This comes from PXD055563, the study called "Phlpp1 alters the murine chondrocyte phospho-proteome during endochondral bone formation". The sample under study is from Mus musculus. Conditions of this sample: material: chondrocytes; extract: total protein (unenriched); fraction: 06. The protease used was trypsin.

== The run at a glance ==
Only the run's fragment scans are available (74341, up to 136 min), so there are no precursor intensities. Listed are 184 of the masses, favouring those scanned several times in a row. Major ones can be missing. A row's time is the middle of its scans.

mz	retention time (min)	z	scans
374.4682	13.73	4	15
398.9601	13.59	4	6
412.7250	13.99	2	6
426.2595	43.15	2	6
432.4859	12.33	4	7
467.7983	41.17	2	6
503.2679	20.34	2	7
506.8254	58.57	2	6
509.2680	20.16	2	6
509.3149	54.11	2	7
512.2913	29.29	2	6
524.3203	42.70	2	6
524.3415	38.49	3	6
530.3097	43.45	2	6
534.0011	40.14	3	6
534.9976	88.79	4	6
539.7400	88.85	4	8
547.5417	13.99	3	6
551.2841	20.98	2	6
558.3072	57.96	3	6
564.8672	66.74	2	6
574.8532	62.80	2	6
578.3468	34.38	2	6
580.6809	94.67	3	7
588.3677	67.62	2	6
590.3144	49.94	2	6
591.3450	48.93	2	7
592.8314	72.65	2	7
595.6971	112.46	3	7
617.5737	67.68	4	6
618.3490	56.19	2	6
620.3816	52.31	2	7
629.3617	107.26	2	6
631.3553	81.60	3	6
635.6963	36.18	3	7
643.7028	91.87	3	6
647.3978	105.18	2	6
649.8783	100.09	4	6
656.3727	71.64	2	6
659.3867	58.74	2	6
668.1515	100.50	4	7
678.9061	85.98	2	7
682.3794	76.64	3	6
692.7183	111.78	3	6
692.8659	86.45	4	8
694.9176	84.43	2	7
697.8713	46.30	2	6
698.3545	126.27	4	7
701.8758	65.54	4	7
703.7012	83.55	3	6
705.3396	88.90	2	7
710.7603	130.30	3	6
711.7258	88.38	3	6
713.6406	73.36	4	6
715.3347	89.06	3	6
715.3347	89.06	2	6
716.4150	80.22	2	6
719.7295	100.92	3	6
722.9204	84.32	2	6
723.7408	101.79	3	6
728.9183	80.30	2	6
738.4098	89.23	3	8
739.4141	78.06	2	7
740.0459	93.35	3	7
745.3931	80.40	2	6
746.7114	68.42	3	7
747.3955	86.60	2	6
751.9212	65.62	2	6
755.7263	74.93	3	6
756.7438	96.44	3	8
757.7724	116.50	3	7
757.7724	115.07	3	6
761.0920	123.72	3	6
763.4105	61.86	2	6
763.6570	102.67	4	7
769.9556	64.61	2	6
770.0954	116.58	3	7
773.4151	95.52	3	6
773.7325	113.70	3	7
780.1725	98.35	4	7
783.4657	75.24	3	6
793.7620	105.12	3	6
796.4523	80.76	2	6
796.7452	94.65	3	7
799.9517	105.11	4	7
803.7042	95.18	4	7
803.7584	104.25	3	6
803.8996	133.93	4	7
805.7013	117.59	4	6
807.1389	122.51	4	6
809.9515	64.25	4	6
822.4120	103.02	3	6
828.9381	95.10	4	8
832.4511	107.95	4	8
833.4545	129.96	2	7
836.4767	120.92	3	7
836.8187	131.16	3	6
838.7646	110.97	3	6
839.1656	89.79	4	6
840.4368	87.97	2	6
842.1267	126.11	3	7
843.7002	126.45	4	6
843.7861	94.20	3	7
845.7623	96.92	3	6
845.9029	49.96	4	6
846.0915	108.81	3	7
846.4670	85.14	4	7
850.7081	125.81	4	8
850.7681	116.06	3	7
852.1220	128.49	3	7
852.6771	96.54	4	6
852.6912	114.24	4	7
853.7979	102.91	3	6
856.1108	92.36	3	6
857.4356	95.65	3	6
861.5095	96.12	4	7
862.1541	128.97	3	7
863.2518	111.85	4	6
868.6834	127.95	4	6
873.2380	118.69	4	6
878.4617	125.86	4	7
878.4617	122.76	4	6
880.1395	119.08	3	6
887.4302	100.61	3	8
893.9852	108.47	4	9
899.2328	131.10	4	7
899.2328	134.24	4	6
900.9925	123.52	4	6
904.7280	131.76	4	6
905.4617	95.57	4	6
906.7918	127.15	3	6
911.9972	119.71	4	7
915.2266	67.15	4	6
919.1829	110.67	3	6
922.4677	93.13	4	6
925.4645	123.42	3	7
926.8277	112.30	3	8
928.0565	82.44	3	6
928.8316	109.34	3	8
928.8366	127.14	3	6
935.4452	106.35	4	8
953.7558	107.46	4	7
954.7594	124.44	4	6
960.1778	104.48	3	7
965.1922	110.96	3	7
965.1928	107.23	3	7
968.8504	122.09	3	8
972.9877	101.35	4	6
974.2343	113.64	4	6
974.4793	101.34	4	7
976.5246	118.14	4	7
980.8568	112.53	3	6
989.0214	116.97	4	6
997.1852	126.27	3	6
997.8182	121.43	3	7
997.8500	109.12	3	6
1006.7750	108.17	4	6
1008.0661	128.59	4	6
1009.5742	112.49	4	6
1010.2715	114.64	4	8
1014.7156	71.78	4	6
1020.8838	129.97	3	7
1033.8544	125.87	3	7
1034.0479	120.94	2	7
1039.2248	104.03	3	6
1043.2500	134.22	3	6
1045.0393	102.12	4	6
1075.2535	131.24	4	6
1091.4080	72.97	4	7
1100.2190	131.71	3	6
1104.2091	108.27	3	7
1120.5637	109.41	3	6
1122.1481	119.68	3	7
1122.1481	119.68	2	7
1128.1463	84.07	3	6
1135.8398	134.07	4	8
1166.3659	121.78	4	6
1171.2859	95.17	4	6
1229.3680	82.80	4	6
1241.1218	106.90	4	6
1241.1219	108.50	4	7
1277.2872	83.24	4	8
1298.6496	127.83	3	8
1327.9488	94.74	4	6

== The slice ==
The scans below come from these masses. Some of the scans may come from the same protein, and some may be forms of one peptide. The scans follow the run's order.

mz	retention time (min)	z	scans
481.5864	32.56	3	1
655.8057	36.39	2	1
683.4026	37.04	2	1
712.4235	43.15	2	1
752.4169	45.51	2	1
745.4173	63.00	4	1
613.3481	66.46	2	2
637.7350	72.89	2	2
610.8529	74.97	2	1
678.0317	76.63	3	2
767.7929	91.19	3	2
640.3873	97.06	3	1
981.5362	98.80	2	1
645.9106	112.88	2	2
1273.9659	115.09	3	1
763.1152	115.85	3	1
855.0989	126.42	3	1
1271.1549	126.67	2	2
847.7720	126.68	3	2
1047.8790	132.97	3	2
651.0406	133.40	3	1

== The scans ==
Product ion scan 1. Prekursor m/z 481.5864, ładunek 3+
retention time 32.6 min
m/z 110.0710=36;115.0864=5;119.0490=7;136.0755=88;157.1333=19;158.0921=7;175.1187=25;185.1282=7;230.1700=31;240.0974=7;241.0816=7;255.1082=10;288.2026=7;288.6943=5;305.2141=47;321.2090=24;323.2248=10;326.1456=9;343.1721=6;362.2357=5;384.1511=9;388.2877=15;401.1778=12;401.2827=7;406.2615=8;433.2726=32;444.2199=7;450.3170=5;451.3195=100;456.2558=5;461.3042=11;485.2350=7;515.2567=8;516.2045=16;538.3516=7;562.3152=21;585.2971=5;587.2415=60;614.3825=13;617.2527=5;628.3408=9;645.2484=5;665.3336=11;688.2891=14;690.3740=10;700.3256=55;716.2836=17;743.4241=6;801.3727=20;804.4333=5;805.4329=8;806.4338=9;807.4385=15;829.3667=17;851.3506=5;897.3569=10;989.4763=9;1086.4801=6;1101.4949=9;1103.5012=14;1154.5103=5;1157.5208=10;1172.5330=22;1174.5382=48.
Ions assigned:
* 451.3195 = y1 +K[TMTpro]
* 614.3825 = y2 +Y
* 743.4241 = y3 +E
* 665.3336 = y8^2
* 185.1282 = b2 +IA
* 456.2558 = b4 +DR
* 585.2971 = b5 +E
* 700.3256 = b6 +D
* 829.3667 = b7 +E
* 157.1333 = a2
* 801.3727 = a7
* 343.1721 = internal-ADR
* 401.1778 = internal-DRE
* 516.2045 = internal-DRED
* 136.0755 = imm. Y
* 305.2141 = whole tag
Assignment: IADREDEYK[TMTpro]
Reliability: confident, 99%
From: Splicing factor 3B subunit 1 (Sf3b1, Q99NB9)

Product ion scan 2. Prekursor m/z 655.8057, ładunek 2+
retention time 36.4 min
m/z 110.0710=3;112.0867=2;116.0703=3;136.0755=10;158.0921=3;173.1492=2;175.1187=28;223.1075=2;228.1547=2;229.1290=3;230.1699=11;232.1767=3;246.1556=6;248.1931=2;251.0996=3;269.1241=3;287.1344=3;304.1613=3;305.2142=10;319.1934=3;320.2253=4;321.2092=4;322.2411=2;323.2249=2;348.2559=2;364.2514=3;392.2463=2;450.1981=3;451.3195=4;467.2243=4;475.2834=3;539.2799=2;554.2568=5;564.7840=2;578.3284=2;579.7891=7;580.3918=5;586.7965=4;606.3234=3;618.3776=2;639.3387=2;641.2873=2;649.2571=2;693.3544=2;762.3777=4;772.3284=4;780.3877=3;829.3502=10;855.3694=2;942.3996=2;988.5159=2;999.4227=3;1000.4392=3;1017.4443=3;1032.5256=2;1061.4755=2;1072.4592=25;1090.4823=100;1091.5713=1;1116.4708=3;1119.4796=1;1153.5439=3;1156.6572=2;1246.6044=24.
Ions assigned:
* 175.1187 = y1 +R
* 304.1613 = y2 +E
* 467.2243 = y3 +Y
* 554.2568 = y4 +S
* 641.2873 = y5 +S
* 772.3284 = y6 +M
* 392.2463 = b1 +[TMTpro]-S
* 539.2799 = b2 +M[Oxidation]
* 158.0921 = y1-NH3
* 287.1344 = y2-NH3
* 450.1981 = y3-NH3
* 855.3694 = y7-CH4SO
* 475.2834 = b2-CH4SO
* 606.3234 = b3-CH4SO
* 693.3544 = b4-CH4SO
* 780.3877 = b5-CH4SO
* 364.2514 = a1
* 112.0867 = imm. R-NH3
* 136.0755 = imm. Y
* 305.2142 = whole tag
Assignment: [TMTpro]-SM[Oxidation]MSSYER
Reliability: confident, 99%
From: Protein SON (Son, Q9QX47)

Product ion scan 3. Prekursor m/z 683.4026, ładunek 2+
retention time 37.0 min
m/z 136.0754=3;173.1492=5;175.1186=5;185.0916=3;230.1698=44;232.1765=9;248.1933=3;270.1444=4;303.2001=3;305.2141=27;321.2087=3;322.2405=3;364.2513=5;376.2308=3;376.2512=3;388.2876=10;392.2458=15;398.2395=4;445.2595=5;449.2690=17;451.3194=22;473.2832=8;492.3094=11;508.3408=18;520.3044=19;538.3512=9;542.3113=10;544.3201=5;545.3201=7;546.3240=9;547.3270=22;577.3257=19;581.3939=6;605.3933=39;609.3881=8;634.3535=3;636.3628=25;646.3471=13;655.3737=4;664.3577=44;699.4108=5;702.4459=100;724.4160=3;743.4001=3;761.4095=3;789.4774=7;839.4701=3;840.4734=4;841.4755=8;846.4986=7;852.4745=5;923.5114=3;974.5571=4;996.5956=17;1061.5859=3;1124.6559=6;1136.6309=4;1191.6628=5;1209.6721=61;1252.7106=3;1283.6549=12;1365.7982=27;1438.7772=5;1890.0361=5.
Ions assigned:
* 451.3194 = y1 +K[TMTpro]
* 508.3408 = y2 +G
* 605.3933 = y3 +P
* 702.4459 = y4 +P
* 789.4774 = y5 +S
* 846.4986 = y6 +G
* 974.5571 = y8 +GA
* 392.2458 = b1 +[TMTpro]-S
* 449.2690 = b2 +G
* 520.3044 = b3 +A
* 577.3257 = b4 +G
* 664.3577 = b5 +S
* 761.4095 = b6 +P
* 646.3471 = b5-H2O
* 743.4001 = b6-H2O
* 364.2513 = a1
* 492.3094 = a3
* 636.3628 = a5
* 1365.7982 = parent
* 185.0916 = internal-SP
* 305.2141 = whole tag
Assignment: [TMTpro]-SGAGSPPGK[TMTpro]
Reliability: confident, 99%
From: Serine/arginine repetitive matrix protein 2 (Srrm2, Q8BTI8)
Another precursor seems to contribute: [TMTpro]-K[TMTpro]GSDQAGADASK[TMTpro] (3+, m/z 683.06): y2 538.3512, y3 609.3881, y4 724.4160, y6 852.4745, y7 923.5114, b4 996.5956, b5 1124.6559, b7 1252.7106, b9 1438.7772

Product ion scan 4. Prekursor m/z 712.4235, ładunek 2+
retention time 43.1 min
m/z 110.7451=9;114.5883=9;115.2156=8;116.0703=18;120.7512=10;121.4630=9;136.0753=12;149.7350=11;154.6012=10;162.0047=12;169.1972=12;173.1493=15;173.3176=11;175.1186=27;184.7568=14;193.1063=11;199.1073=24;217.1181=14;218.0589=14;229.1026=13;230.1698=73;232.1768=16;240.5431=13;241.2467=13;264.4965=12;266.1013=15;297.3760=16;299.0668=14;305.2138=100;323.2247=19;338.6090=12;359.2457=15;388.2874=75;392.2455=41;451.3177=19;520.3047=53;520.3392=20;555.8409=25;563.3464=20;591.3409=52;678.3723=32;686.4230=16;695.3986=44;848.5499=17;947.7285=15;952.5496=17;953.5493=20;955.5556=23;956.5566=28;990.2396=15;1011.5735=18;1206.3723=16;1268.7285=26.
Ions assigned:
* 116.0703 = y1 +P
* 217.1181 = y2 +T
* 392.2455 = b1 +[TMTpro]-S
* 520.3047 = b2 +Q
* 591.3409 = b3 +A
* 678.3723 = b4 +S
* 555.8409 = b5^2 +K[TMTpro]
* 199.1073 = y2-H2O
* 563.3464 = a3
* 305.2138 = whole tag
Assignment: [TMTpro]-SQASK[TMTpro]PTP
Reliability: confident, 98%
From: Transport and Golgi organization protein 1 homolog (Mia3, Q8BI84)

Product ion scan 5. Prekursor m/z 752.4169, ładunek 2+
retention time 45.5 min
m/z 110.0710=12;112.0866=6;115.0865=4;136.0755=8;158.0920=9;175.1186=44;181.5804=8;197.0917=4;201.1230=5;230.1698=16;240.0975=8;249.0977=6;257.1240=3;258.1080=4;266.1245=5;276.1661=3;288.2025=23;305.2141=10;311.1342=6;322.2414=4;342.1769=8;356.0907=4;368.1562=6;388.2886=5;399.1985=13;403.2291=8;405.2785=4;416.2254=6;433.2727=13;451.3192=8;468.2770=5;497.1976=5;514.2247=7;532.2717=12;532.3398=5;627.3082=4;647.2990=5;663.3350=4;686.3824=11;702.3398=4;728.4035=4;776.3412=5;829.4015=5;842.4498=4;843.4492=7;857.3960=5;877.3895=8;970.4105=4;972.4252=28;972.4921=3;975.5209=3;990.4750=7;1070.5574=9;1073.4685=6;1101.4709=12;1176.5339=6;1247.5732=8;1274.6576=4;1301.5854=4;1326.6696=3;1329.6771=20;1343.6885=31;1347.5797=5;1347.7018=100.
Ions assigned: -
Assignment: no reliable match

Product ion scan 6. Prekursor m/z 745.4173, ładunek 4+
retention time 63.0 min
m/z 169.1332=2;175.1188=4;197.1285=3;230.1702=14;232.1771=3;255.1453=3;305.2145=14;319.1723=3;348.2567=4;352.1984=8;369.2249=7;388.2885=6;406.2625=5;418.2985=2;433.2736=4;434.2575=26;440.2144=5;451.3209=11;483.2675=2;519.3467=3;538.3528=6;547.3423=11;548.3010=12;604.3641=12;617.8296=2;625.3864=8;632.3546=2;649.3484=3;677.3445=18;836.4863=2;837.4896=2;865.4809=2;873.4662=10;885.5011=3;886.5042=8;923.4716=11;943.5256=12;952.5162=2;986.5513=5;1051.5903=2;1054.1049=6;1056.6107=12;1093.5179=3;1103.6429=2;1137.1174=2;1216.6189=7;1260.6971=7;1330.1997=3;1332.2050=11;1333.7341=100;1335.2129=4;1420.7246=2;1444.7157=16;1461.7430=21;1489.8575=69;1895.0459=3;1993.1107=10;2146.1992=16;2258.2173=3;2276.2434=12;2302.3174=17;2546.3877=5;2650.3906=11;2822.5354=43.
Ions assigned:
* 175.1188 = y1 +R
* 369.2249 = y3 +PP
* 483.2675 = y4 +N
* 923.4716 = y8
* 1461.7430 = y13
* 1993.1107 = y15 +VK[TMTpro]
* 2302.3174 = y18 +PVI
* 2546.3877 = y20 +DE
* 433.2736 = b1 +[TMTpro]-Q
* 548.3010 = b2 +D
* 677.3445 = b3 +E
* 873.4662 = b5 +PV
* 986.5513 = b6 +I
* 255.1453 = y2-NH3
* 352.1984 = y3-NH3
* 1216.6189 = y11-NH3
* 1444.7157 = y13-NH3
* 649.3484 = a3
* 305.2145 = whole tag
Assignment: [TMTpro]-QDEPVIVK[TMTpro]PMPGRPNTQNPPR
Reliability: confident, 99%
From: Transport and Golgi organization protein 1 homolog (Mia3, Q8BI84)

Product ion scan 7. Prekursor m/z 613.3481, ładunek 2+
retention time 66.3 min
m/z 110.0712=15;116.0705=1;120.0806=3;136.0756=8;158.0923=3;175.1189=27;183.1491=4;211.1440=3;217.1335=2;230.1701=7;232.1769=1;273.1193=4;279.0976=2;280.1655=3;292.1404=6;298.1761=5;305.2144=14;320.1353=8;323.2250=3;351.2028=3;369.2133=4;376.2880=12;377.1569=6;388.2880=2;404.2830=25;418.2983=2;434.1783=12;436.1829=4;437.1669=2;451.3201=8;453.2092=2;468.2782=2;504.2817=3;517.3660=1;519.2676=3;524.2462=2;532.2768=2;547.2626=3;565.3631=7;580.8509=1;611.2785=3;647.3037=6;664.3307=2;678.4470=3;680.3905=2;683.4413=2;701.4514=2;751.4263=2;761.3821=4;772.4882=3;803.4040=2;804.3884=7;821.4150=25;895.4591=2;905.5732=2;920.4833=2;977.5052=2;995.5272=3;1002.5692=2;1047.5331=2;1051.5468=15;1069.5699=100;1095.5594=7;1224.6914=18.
Ions assigned:
* 175.1189 = y1 +R
* 453.2092 = y3 +YD
* 524.2462 = y4 +A
* 611.2785 = y5 +S
* 821.4150 = y7 +PL
* 404.2830 = b1 +[TMTpro]-V
* 701.4514 = b4 +PLS
* 772.4882 = b5 +A
* 158.0923 = y1-NH3
* 273.1193 = y2-NH3
* 436.1829 = y3-NH3
* 803.4040 = y7-H2O
* 804.3884 = y7-NH3
* 683.4413 = b4-H2O
* 376.2880 = a1
* 1224.6914 = parent
* 280.1655 = internal-PLS-H2O
* 298.1761 = internal-PLS
* 369.2133 = internal-PLSA
* 437.1669 = internal-SAYD
* 532.2768 = internal-PLSAY
* 647.3037 = internal-PLSAYD
* 136.0756 = imm. Y
* 305.2144 = whole tag
Assignment: [TMTpro]-VPLSAYDR via the M+1 peak
Reliability: confident, 99%
From: Serine/arginine repetitive matrix protein 2 (Srrm2, Q8BTI8)

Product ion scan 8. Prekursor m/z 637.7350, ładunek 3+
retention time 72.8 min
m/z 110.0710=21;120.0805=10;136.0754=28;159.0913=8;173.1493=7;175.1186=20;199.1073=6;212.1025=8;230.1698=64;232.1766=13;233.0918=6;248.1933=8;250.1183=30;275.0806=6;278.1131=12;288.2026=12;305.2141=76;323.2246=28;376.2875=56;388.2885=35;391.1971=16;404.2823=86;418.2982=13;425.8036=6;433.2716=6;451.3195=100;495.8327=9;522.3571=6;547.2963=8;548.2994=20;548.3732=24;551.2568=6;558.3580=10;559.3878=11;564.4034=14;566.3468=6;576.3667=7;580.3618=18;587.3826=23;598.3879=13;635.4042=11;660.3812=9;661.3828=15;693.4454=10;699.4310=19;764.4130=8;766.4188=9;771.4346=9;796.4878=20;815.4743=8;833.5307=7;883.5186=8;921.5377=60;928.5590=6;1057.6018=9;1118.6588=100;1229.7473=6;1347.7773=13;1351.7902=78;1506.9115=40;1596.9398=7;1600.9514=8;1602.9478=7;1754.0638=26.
Ions assigned:
* 451.3195 = y1 +K[TMTpro]
* 580.3618 = y2 +E
* 693.4454 = y3 +I
* 921.5377 = y5 +PM
* 404.2823 = b1 +[TMTpro]-V
* 558.3580 = b3 +PG
* 495.8327 = b4^2 +K[TMTpro]
* 376.2875 = a1
* 587.3826 = internal-PGK[TMTpro]
* 815.4743 = internal-PGK[TMTpro]PM
* 928.5590 = internal-PGK[TMTpro]PMI
* 305.2141 = whole tag
Assignment: [TMTpro]-VPGK[TMTpro]PMIEK[TMTpro]
Reliability: confident, 99%
From: Transport and Golgi organization protein 1 homolog (Mia3, Q8BI84)

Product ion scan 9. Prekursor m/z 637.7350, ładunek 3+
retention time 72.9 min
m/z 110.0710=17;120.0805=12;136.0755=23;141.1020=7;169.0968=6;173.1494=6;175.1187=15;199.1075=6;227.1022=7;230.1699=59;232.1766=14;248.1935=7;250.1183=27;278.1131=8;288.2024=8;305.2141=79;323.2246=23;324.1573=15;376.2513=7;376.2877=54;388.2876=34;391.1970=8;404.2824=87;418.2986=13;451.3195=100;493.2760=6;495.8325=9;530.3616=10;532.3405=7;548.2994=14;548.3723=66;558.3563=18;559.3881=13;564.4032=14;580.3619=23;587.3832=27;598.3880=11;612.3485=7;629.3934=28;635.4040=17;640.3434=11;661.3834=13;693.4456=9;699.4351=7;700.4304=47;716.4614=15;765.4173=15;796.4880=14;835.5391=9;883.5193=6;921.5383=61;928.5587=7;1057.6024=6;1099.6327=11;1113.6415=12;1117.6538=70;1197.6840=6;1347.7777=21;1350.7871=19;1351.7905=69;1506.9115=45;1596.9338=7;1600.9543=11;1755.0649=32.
Same precursor as scan 8 and at about the same time. Shared peaks include that scan's b1, b3, b4^2, y1, y2, y3 and y5.
Ions assigned:
* 451.3195 = y1 +K[TMTpro]
* 580.3619 = y2 +E
* 693.4456 = y3 +I
* 921.5383 = y5 +PM
* 404.2824 = b1 +[TMTpro]-V
* 558.3563 = b3 +PG
* 495.8325 = b4^2 +K[TMTpro]
* 376.2877 = a1
* 530.3616 = a3
* 587.3832 = internal-PGK[TMTpro]
* 928.5587 = internal-PGK[TMTpro]PMI
* 305.2141 = whole tag
Assignment: [TMTpro]-VPGK[TMTpro]PMIEK[TMTpro]
Reliability: confident, 99%
From: Transport and Golgi organization protein 1 homolog (Mia3, Q8BI84)

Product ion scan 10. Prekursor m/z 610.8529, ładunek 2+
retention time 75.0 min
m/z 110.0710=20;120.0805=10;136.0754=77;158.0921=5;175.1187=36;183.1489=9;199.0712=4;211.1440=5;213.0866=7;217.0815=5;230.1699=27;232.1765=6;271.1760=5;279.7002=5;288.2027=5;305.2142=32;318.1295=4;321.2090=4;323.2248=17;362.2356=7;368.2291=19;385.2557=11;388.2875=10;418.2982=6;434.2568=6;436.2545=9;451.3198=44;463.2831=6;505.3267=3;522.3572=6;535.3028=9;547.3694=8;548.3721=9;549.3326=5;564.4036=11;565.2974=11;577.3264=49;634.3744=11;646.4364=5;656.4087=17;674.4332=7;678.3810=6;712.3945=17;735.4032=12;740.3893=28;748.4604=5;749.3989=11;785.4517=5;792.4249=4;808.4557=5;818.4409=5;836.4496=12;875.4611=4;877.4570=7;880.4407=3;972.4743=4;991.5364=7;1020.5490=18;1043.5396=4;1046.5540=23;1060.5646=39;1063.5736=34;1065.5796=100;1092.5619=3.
Ions assigned:
* 175.1187 = y1 +R
* 288.2027 = y2 +L
* 385.2557 = y3 +P
* 656.4087 = y6 +LGT
* 785.4517 = y7 +E
* 436.2545 = b1 +[TMTpro]-M
* 565.2974 = b2 +E
* 678.3810 = b3 +L
* 735.4032 = b4 +G
* 836.4496 = b5 +T
* 158.0921 = y1-NH3
* 271.1760 = y2-NH3
* 368.2291 = y3-NH3
* 818.4409 = b5-H2O
* 808.4557 = a5
* 305.2142 = whole tag
Assignment: [TMTpro]-MELGTPLR
Reliability: confident, 99%
From: Serine/arginine repetitive matrix protein 2 (Srrm2, Q8BTI8)

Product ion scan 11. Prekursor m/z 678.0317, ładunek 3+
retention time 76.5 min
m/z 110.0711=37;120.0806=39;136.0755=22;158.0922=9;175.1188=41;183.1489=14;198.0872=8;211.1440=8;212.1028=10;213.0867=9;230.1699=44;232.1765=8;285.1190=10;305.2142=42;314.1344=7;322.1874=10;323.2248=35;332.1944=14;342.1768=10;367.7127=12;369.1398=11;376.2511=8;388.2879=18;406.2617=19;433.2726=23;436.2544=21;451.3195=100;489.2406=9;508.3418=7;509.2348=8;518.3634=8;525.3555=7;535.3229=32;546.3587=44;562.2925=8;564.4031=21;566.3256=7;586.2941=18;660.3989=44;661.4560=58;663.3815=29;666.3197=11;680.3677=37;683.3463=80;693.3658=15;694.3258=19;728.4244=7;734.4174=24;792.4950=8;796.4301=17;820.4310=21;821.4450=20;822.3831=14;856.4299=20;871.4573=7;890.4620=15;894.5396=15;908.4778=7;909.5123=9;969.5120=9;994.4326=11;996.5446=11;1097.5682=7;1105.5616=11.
Ions assigned:
* 175.1188 = y1 +R
* 489.2406 = y4 +AQD
* 586.2941 = y5 +P
* 683.3463 = y6 +P
* 342.1768 = y6^2
* 796.4301 = y7 +L
* 909.5123 = y8 +L
* 996.5446 = y9 +S
* 436.2544 = b1 +[TMTpro]-M
* 535.3229 = b2 +V
* 663.3815 = b3 +Q
* 734.4174 = b4 +A
* 821.4450 = b5 +S
* 908.4778 = b6 +S
* 158.0922 = y1-NH3
* 666.3197 = y6-NH3
* 1105.5616 = b8-H2O
* 509.2348 = internal-PPAQD
* 305.2142 = whole tag
Assignment: [TMTpro]-MVQASSQSLLPPAQDR
Reliability: confident, 99%
From: Serine/arginine repetitive matrix protein 2 (Srrm2, Q8BTI8)

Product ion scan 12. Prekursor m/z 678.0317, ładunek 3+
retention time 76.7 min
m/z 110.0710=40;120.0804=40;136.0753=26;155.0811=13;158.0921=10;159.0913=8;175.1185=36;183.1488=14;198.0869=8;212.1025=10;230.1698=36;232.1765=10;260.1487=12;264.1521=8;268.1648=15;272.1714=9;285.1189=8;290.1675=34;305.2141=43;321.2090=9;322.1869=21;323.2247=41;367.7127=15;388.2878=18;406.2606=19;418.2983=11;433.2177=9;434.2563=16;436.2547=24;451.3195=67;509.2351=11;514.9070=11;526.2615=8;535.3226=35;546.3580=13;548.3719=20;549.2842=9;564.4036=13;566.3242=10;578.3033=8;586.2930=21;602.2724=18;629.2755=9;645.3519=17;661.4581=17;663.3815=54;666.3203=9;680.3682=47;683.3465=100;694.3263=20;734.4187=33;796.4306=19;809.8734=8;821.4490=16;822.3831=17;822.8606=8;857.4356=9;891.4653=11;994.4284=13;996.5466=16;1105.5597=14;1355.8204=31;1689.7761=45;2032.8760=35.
Same precursor as scan 11 and at about the same time. Recurring here: scan 11's b3, b4, b5, y1, y5, y6, y7 and y9.
Ions assigned:
* 175.1185 = y1 +R
* 586.2930 = y5
* 683.3465 = y6 +P
* 796.4306 = y7 +L
* 996.5466 = y9 +SL
* 436.2547 = b1 +[TMTpro]-M
* 535.3226 = b2 +V
* 663.3815 = b3 +Q
* 734.4187 = b4 +A
* 821.4490 = b5 +S
* 158.0921 = y1-NH3
* 666.3203 = y6-NH3
* 1105.5597 = b8-H2O
* 509.2351 = internal-PPAQD
* 305.2141 = whole tag
Assignment: [TMTpro]-MVQASSQSLLPPAQDR
Reliability: confident, 99%
From: Serine/arginine repetitive matrix protein 2 (Srrm2, Q8BTI8)

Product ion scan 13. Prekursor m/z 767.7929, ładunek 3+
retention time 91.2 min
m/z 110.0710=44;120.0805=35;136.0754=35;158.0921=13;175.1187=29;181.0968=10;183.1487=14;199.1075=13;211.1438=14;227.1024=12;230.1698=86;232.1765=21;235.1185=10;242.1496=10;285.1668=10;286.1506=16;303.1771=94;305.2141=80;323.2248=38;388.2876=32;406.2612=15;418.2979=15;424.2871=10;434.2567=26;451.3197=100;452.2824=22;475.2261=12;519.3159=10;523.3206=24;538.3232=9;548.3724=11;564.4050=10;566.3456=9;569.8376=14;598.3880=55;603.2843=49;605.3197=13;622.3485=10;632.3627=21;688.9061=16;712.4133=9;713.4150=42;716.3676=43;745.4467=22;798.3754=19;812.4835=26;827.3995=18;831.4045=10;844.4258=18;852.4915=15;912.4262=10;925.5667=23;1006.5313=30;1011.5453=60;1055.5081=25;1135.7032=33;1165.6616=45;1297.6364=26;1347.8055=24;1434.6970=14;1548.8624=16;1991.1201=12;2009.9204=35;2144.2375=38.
Ions assigned:
* 451.3197 = y1 +K[TMTpro]
* 598.3880 = y2 +F
* 713.4150 = y3 +D
* 812.4835 = y4 +V
* 925.5667 = y5 +L
* 1135.7032 = y7 +PI
* 434.2567 = b1 +[TMTpro]-E
* 605.3197 = b3 +GN
* 519.3159 = b4^2 +K[TMTpro]
* 632.3627 = b6^2 +EP
* 688.9061 = b7^2 +I
* 745.4467 = b8^2 +L
* 852.4915 = b10^2 +VD
* 406.2612 = a1
* 538.3232 = internal-PILVD
* 120.0805 = imm. F
* 305.2141 = whole tag
Assignment: [TMTpro]-EGNK[TMTpro]EPILVDFK[TMTpro]
Reliability: confident, 99%
From: Protein SON (Son, Q9QX47)

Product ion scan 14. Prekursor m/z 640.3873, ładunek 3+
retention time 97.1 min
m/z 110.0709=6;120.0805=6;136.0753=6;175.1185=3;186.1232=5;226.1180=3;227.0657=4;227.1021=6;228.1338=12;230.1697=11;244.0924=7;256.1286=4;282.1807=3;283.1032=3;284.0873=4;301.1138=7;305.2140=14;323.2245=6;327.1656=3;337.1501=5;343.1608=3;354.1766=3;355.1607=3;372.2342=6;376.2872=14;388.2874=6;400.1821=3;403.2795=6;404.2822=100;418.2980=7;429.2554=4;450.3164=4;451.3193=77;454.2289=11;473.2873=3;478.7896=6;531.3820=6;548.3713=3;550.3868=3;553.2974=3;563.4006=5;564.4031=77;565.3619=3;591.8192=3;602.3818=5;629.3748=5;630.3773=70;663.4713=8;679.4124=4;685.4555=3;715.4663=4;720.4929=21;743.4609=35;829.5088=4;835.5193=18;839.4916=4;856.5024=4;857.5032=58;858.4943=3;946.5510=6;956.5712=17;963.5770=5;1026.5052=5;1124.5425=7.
Ions assigned:
* 451.3193 = y1 +K[TMTpro]
* 564.4031 = y2 +L
* 663.4713 = y3 +V
* 720.4929 = y4 +G
* 835.5193 = y5 +N[Deamidated]
* 963.5770 = y6 +Q
* 404.2822 = b1 +[TMTpro]-V
* 630.3773 = b3 +PE
* 743.4609 = b4 +L
* 857.5032 = b5 +N
* 956.5712 = b6 +V
* 946.5510 = y6-NH3
* 839.4916 = b5-H2O
* 376.2872 = a1
* 602.3818 = a3
* 715.4663 = a4
* 829.5088 = a5
* 227.1021 = internal-PE
* 228.1338 = internal-LN
* 244.0924 = internal-QN[Deamidated]
* 301.1138 = internal-QN[Deamidated]G
* 343.1608 = internal-VQN[Deamidated]
* 400.1821 = internal-VQN[Deamidated]G
* 454.2289 = internal-PELN
* 553.2974 = internal-PELNV
* 305.2140 = whole tag
Assignment: [TMTpro]-VPELNVQN[Deamidated]GVLK[TMTpro]
Reliability: confident, 99%
From: Splicing factor 3B subunit 1 (Sf3b1, Q99NB9)

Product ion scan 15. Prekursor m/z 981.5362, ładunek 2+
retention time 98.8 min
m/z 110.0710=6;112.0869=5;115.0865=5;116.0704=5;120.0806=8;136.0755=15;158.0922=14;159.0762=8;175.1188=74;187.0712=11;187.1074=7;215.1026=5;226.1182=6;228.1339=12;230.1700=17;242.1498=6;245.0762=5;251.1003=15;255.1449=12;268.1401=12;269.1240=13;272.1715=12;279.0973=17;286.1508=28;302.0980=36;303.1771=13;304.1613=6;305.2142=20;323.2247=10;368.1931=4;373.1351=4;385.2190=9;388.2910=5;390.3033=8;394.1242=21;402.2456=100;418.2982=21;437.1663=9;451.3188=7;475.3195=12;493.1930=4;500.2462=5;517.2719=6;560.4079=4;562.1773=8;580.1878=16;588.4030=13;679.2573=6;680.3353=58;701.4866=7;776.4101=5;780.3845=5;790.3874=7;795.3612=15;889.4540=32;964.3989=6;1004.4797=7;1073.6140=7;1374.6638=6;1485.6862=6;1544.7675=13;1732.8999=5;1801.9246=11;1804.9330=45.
Ions assigned:
* 175.1188 = y1 +R
* 272.1715 = y2 +P
* 790.3874 = y7
* 889.4540 = y8 +V
* 1004.4797 = y9 +D
* 1374.6638 = y12 +IQE
* 1544.7675 = y14 +GL
* 418.2982 = b1 +[TMTpro]-L
* 475.3195 = b2 +G
* 588.4030 = b3 +L
* 701.4866 = b4 +I
* 1073.6140 = b7 +QED
* 158.0922 = y1-NH3
* 255.1449 = y2-NH3
* 390.3033 = a1
* 560.4079 = a3
* 373.1351 = internal-QED
* 112.0869 = imm. R-NH3
* 305.2142 = whole tag
Assignment: [TMTpro]-LGLIQEDVASSC[Carbamidomethyl]IPR
Reliability: confident, 99%
From: Serine/arginine repetitive matrix protein 2 (Srrm2, Q8BTI8)

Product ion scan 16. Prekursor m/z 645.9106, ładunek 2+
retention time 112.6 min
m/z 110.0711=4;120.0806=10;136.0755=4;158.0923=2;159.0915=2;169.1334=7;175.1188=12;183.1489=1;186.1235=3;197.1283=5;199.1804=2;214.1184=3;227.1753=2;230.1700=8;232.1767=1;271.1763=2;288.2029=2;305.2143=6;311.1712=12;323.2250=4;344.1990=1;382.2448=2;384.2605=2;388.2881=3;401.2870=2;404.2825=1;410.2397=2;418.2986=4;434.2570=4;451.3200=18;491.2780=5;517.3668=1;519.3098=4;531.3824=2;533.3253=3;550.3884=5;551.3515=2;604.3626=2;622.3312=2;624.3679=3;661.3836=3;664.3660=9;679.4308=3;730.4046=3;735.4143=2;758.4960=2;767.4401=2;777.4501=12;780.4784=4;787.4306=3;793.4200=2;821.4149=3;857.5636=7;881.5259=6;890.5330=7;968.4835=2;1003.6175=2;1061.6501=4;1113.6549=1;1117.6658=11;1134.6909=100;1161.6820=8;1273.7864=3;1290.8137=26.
Ions assigned:
* 175.1188 = y1 +R
* 288.2029 = y2 +I
* 401.2870 = y3 +L
* 758.4960 = y6 +MLI
* 857.5636 = y7 +V
* 434.2570 = b1 +[TMTpro]-E
* 533.3253 = b2 +V
* 664.3660 = b3 +M
* 777.4501 = b4 +L
* 890.5330 = b5 +I
* 1003.6175 = b6 +L
* 158.0923 = y1-NH3
* 271.1763 = y2-NH3
* 384.2605 = y3-NH3
* 1290.8137 = parent
* 305.2143 = whole tag
Assignment: [TMTpro]-EVMLILIR
Reliability: confident, 99%
From: Splicing factor 3B subunit 1 (Sf3b1, Q99NB9)

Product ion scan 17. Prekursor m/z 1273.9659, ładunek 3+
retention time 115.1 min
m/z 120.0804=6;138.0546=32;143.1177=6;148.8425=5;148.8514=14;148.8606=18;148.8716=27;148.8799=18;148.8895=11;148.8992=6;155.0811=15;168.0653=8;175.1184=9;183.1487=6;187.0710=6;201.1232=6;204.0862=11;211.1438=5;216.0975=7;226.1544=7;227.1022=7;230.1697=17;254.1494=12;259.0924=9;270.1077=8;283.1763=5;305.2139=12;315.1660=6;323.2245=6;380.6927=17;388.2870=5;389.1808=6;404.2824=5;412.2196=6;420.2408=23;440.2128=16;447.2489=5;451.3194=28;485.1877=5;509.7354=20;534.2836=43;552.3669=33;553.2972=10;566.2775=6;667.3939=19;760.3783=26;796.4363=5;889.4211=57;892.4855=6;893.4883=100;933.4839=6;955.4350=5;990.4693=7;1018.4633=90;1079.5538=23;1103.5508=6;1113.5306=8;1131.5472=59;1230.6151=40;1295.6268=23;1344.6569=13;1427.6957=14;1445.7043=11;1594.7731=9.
Ions assigned:
* 451.3194 = y1 +K[TMTpro]
* 552.3669 = y2 +T
* 667.3939 = y3 +D
* 796.4363 = y4 +E
* 893.4883 = y5 +P
* 447.2489 = y5^2
* 1079.5538 = y7 +GE
* 1295.6268 = y9 +SE
* 1594.7731 = y12 +GEI
* 420.2408 = b1 +[TMTpro]-D
* 534.2836 = b2 +N
* 760.3783 = b4 +PE
* 889.4211 = b5 +E
* 1018.4633 = b6 +E
* 1131.5472 = b7 +L
* 1230.6151 = b8 +V
* 1344.6569 = b9 +N
* 1445.7043 = b10 +T
* 1113.5306 = b7-H2O
* 1427.6957 = b10-H2O
* 990.4693 = a6
* 1103.5508 = a7
* 155.0811 = internal-PG
* 187.0710 = internal-GE
* 201.1232 = internal-IS
* 216.0975 = internal-NT
* 227.1022 = internal-PE
* 254.1494 = internal-PGV
* 259.0924 = internal-EE
* 270.1077 = internal-DPG
* 315.1660 = internal-VNT
* 440.2128 = internal-PGVGE
* 485.1877 = internal-PEEE
* 553.2972 = internal-PGVGEI
* 305.2139 = whole tag
Assignment: [TMTpro]-DNPEEELVNTLGLEDPGVGEISEGEPEDTK[TMTpro]
Reliability: confident, 99%
From: Transport and Golgi organization protein 1 homolog (Mia3, Q8BI84)

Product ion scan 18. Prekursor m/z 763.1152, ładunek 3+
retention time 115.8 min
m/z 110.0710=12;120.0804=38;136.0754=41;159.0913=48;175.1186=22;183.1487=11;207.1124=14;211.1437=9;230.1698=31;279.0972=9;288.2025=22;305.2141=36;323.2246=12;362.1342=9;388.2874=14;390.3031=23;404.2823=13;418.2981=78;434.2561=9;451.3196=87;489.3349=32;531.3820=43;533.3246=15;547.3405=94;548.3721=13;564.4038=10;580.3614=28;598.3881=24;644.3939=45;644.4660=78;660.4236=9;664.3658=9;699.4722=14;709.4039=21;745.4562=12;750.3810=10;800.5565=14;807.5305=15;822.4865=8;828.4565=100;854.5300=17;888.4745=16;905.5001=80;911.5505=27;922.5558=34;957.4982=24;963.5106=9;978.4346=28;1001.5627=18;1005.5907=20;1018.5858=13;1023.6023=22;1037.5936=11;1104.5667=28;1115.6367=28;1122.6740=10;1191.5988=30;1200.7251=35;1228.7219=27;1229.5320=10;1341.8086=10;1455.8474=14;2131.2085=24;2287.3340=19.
Ions assigned:
* 451.3196 = y1 +K[TMTpro]
* 598.3881 = y2 +F
* 745.4562 = y3 +F
* 905.5001 = b5
* 1018.5858 = b6 +L
* 1115.6367 = b7 +P
* 1228.7219 = b8 +I
* 1341.8086 = b9 +I
* 1455.8474 = b10 +N
* 888.4745 = b5-NH3
* 1001.5627 = b6-NH3
* 1200.7251 = a8
* 2287.3340 = parent
* 120.0804 = imm. F
* 305.2141 = whole tag
Assignment: [TMTpro]-SIREDLPIINSFFK[TMTpro]
Reliability: confident, 99%
From: Transport and Golgi organization protein 1 homolog (Mia3, Q8BI84)
Another precursor seems to contribute: [TMTpro]-IEPPLGWSFEPTNVELR (3+, m/z 763.41): y1 175.1186, y2 288.2025, b2 547.3405, b3 644.3939, y7 828.4565, b5 854.5300, b6 911.5505, y8 957.4982, y9 1104.5667, y10 1191.5988

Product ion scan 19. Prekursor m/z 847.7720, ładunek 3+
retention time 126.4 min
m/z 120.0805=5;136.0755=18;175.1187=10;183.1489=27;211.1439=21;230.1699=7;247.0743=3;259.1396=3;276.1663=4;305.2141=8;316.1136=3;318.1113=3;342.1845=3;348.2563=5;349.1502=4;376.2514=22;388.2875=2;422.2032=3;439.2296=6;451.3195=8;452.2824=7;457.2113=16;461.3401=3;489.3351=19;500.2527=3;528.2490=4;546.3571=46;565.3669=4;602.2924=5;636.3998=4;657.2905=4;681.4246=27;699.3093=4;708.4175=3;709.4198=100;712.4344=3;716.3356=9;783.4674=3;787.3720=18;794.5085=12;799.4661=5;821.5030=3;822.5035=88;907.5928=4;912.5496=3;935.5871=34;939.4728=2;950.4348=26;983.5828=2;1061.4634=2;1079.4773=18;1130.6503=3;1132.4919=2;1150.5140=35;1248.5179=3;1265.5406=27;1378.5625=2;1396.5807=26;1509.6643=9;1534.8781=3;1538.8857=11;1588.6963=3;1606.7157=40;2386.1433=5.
Ions assigned:
* 175.1187 = y1 +R
* 276.1663 = y2 +T
* 439.2296 = y3 +Y
* 602.2924 = y4 +Y
* 716.3356 = y5 +N
* 787.3720 = y6 +A
* 950.4348 = y7 +Y
* 1079.4773 = y8 +E
* 1150.5140 = y9 +A
* 1265.5406 = y10 +D
* 1396.5807 = y11 +M
* 1509.6643 = y12 +L
* 1606.7157 = y13 +P
* 376.2514 = b1 +[TMTpro]-A
* 489.3351 = b2 +I
* 546.3571 = b3 +G
* 709.4198 = b4 +Y
* 822.5035 = b5 +L
* 935.5871 = b6 +I
* 259.1396 = y2-NH3
* 422.2032 = y3-NH3
* 699.3093 = y5-NH3
* 1061.4634 = y8-H2O
* 1248.5179 = y10-NH3
* 1378.5625 = y11-H2O
* 1588.6963 = y13-H2O
* 348.2563 = a1
* 461.3401 = a2
* 681.4246 = a4
* 794.5085 = a5
* 907.5928 = a6
* 183.1489 = internal-IP-CO
* 211.1439 = internal-IP
* 247.0743 = internal-MD
* 316.1136 = internal-DAE
* 318.1113 = internal-MDA
* 342.1845 = internal-PLM
* 349.1502 = internal-YAN
* 457.2113 = internal-PLMD
* 528.2490 = internal-PLMDA
* 657.2905 = internal-PLMDAE
* 136.0755 = imm. Y
* 305.2141 = whole tag
Assignment: [TMTpro]-AIGYLIPLMDAEYANYYTR
Reliability: confident, 99%
From: Splicing factor 3B subunit 1 (Sf3b1, Q99NB9)

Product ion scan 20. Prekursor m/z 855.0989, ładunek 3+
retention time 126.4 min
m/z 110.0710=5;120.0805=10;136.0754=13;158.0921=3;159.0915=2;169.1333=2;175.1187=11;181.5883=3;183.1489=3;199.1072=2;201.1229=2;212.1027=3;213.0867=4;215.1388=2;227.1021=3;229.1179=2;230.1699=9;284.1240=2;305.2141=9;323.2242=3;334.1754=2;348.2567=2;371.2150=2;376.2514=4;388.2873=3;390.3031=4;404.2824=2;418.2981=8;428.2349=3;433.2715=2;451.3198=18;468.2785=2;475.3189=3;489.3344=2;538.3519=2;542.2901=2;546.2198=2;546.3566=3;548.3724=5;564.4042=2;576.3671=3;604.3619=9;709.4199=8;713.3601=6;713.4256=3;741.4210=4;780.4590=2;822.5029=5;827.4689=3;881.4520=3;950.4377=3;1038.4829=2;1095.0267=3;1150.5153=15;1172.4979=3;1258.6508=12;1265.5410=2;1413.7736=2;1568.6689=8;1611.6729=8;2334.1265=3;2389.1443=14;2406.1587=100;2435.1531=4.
Ions assigned:
* 175.1187 = y1 +R
* 950.4377 = y7
* 1150.5153 = y9 +AE
* 376.2514 = b1 +[TMTpro]-A
* 489.3344 = b2 +I
* 546.3566 = b3 +G
* 709.4199 = b4 +Y
* 822.5029 = b5 +L
* 1413.7736 = b10
* 158.0921 = y1-NH3
* 1611.6729 = y13-NH3
* 348.2567 = a1
* 334.1754 = internal-IGY
* 136.0754 = imm. Y
* 305.2141 = whole tag
Assignment: [TMTpro]-AIGYLIPLMDAEYANYYTR plus a sodium ion in place of a proton (+21.982 Da), site not determined
Reliability: possible, 40%
Could also be: something unlisted (possible, 60%)
From: Splicing factor 3B subunit 1 (Sf3b1, Q99NB9), if the peptide is right

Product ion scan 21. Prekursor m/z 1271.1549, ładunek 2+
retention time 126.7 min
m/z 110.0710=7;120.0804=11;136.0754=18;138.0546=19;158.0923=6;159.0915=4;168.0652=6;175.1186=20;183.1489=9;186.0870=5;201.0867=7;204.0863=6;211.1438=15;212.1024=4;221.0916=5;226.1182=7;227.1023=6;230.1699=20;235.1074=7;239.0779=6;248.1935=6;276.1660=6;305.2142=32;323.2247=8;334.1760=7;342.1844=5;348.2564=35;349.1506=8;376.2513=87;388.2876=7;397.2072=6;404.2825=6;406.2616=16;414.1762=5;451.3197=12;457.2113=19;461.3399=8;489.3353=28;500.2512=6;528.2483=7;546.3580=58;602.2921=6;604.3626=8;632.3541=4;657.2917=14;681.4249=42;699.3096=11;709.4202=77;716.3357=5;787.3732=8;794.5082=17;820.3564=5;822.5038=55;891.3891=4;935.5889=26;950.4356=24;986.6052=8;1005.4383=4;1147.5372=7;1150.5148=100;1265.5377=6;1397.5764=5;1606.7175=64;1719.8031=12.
The same neutral mass as scan 19, in a different charge state and at about the same time. The peaks in common include that scan's y2, y4, y5, y6, y7, y9, y10 and y13.
Ions assigned:
* 175.1186 = y1 +R
* 276.1660 = y2 +T
* 602.2921 = y4 +YY
* 716.3357 = y5 +N
* 787.3732 = y6 +A
* 950.4356 = y7 +Y
* 1150.5148 = y9 +AE
* 1265.5377 = y10 +D
* 1606.7175 = y13 +PLM
* 1719.8031 = y14 +I
* 376.2513 = b1 +[TMTpro]-A
* 489.3353 = b2 +I
* 546.3580 = b3 +G
* 709.4202 = b4 +Y
* 822.5038 = b5 +L
* 935.5889 = b6 +I
* 158.0923 = y1-NH3
* 699.3096 = y5-NH3
* 348.2564 = a1
* 461.3399 = a2
* 681.4249 = a4
* 794.5082 = a5
* 183.1489 = internal-IP-CO
* 186.0870 = internal-AN
* 201.0867 = internal-AE
* 211.1438 = internal-IP
* 221.0916 = internal-GY
* 235.1074 = internal-YA
* 334.1760 = internal-IGY
* 342.1844 = internal-PLM
* 349.1506 = internal-YAN
* 457.2113 = internal-PLMD
* 528.2483 = internal-PLMDA
* 657.2917 = internal-PLMDAE
* 136.0754 = imm. Y
* 305.2142 = whole tag
Assignment: [TMTpro]-AIGYLIPLMDAEYANYYTR
Reliability: confident, 99%
From: Splicing factor 3B subunit 1 (Sf3b1, Q99NB9)

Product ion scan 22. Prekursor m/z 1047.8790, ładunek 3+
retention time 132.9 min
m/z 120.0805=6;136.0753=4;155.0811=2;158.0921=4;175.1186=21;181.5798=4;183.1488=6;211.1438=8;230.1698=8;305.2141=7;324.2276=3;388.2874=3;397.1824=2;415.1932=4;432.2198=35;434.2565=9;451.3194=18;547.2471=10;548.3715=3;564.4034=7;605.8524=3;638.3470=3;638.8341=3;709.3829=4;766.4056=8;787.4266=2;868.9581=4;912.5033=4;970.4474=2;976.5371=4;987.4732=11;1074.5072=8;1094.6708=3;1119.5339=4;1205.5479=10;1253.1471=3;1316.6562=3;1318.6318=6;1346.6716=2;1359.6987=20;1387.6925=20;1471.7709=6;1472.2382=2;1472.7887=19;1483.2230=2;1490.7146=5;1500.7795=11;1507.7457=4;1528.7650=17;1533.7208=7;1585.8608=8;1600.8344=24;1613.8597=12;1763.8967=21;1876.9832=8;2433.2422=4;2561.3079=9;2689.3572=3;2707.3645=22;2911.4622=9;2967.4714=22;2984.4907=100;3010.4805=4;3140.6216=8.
Ions assigned: -
Assignment: unassigned

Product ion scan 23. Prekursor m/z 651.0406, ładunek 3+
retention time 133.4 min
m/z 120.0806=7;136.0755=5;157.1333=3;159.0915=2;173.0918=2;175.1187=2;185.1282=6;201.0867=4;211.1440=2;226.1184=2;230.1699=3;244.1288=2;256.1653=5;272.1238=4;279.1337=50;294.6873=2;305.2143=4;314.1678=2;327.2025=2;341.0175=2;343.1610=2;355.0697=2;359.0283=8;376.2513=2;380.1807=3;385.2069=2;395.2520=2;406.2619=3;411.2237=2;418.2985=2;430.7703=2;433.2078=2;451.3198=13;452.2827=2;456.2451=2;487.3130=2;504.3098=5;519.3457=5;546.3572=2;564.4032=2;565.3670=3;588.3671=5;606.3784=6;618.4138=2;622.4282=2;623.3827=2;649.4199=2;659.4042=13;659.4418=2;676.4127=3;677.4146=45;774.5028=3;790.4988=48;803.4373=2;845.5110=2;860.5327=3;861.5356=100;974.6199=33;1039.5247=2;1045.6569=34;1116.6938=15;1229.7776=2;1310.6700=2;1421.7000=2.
Ions assigned:
* 279.1337 = y2 +PY
* 380.1807 = y3 +T
* 406.2619 = b1 +[TMTpro]-T
* 519.3457 = b2 +I
* 606.3784 = b3 +S
* 677.4146 = b4 +A
* 790.4988 = b5 +L
* 861.5356 = b6 +A
* 974.6199 = b7 +I
* 1045.6569 = b8 +A
* 1116.6938 = b9 +A
* 1229.7776 = b10 +L
* 433.2078 = y4-H2O
* 588.3671 = b3-H2O
* 659.4042 = b4-H2O
* 649.4199 = a4
* 157.1333 = internal-AL-CO
* 173.0918 = internal-AT
* 185.1282 = internal-AL
* 201.0867 = internal-AE
* 226.1184 = internal-AAT-H2O
* 244.1288 = internal-AAT
* 256.1653 = internal-ALA
* 272.1238 = internal-AEA
* 327.2025 = internal-AIAA
* 343.1610 = internal-AEAA
* 385.2069 = internal-ALAE
* 136.0755 = imm. Y
* 305.2143 = whole tag
Assignment: [TMTpro]-TISALAIAALAEAATPY
Reliability: confident, 99%
From: Splicing factor 3B subunit 1 (Sf3b1, Q99NB9)

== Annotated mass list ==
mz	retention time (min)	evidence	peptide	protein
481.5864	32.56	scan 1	IADREDEYK[TMTpro]	Sf3b1
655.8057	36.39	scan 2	[TMTpro]-SM[Oxidation]MSSYER	Son
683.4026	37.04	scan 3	[TMTpro]-SGAGSPPGK[TMTpro]	Srrm2
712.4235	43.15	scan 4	[TMTpro]-SQASK[TMTpro]PTP	Mia3
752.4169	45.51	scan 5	unknown	-
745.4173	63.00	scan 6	[TMTpro]-QDEPVIVK[TMTpro]PMPGRPNTQNPPR	Mia3
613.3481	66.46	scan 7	[TMTpro]-VPLSAYDR via the M+1 peak	Srrm2
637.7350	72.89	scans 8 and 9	[TMTpro]-VPGK[TMTpro]PMIEK[TMTpro]	Mia3
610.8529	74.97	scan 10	[TMTpro]-MELGTPLR	Srrm2
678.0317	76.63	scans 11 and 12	[TMTpro]-MVQASSQSLLPPAQDR	Srrm2
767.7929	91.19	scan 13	[TMTpro]-EGNK[TMTpro]EPILVDFK[TMTpro]	Son
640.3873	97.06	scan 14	[TMTpro]-VPELNVQN[Deamidated]GVLK[TMTpro]	Sf3b1
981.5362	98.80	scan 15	[TMTpro]-LGLIQEDVASSC[Carbamidomethyl]IPR	Srrm2
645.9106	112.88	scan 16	[TMTpro]-EVMLILIR	Sf3b1
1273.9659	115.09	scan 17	[TMTpro]-DNPEEELVNTLGLEDPGVGEISEGEPEDTK[TMTpro]	Mia3
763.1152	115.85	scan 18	[TMTpro]-SIREDLPIINSFFK[TMTpro]	Mia3
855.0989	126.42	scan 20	[TMTpro]-AIGYLIPLMDAEYANYYTR plus a sodium ion in place of a proton (+21.982 Da), site not determined (only a guess)	Sf3b1, if the peptide is right
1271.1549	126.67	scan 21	[TMTpro]-AIGYLIPLMDAEYANYYTR	Sf3b1
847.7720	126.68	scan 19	[TMTpro]-AIGYLIPLMDAEYANYYTR	Sf3b1
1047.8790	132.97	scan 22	unknown	-
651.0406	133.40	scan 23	[TMTpro]-TISALAIAALAEAATPY	Sf3b1

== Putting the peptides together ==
- Scans 1, 14, 16, 19, 21 and 23: 5 peptides of Splicing factor 3B subunit 1 (Sf3b1, Q99NB9). These scans cover residues 112-120, 703-719, 749-775 and 1138-1149 of its 1304 residues. Scan 20 may belong here too.
- Scans 2 and 13: 2 peptides of Protein SON (Son, Q9QX47). These scans cover residues 1003-1010 and 2347-2358 of its 2444 residues.
- Scans 3, 7, 10, 11, 12 and 15: 5 peptides of Serine/arginine repetitive matrix protein 2 (Srrm2, Q8BTI8). These scans cover residues 951-958, 1133-1147, 1175-1183, 2338-2345 and 2386-2401 of its 2703 residues.
- Scans 4, 6, 8, 9, 17 and 18: 5 peptides of Transport and Golgi organization protein 1 homolog (Mia3, Q8BI84). These scans cover residues 344-352, 835-864, 898-911, 1664-1684 and 1923-1930 of its 1930 residues.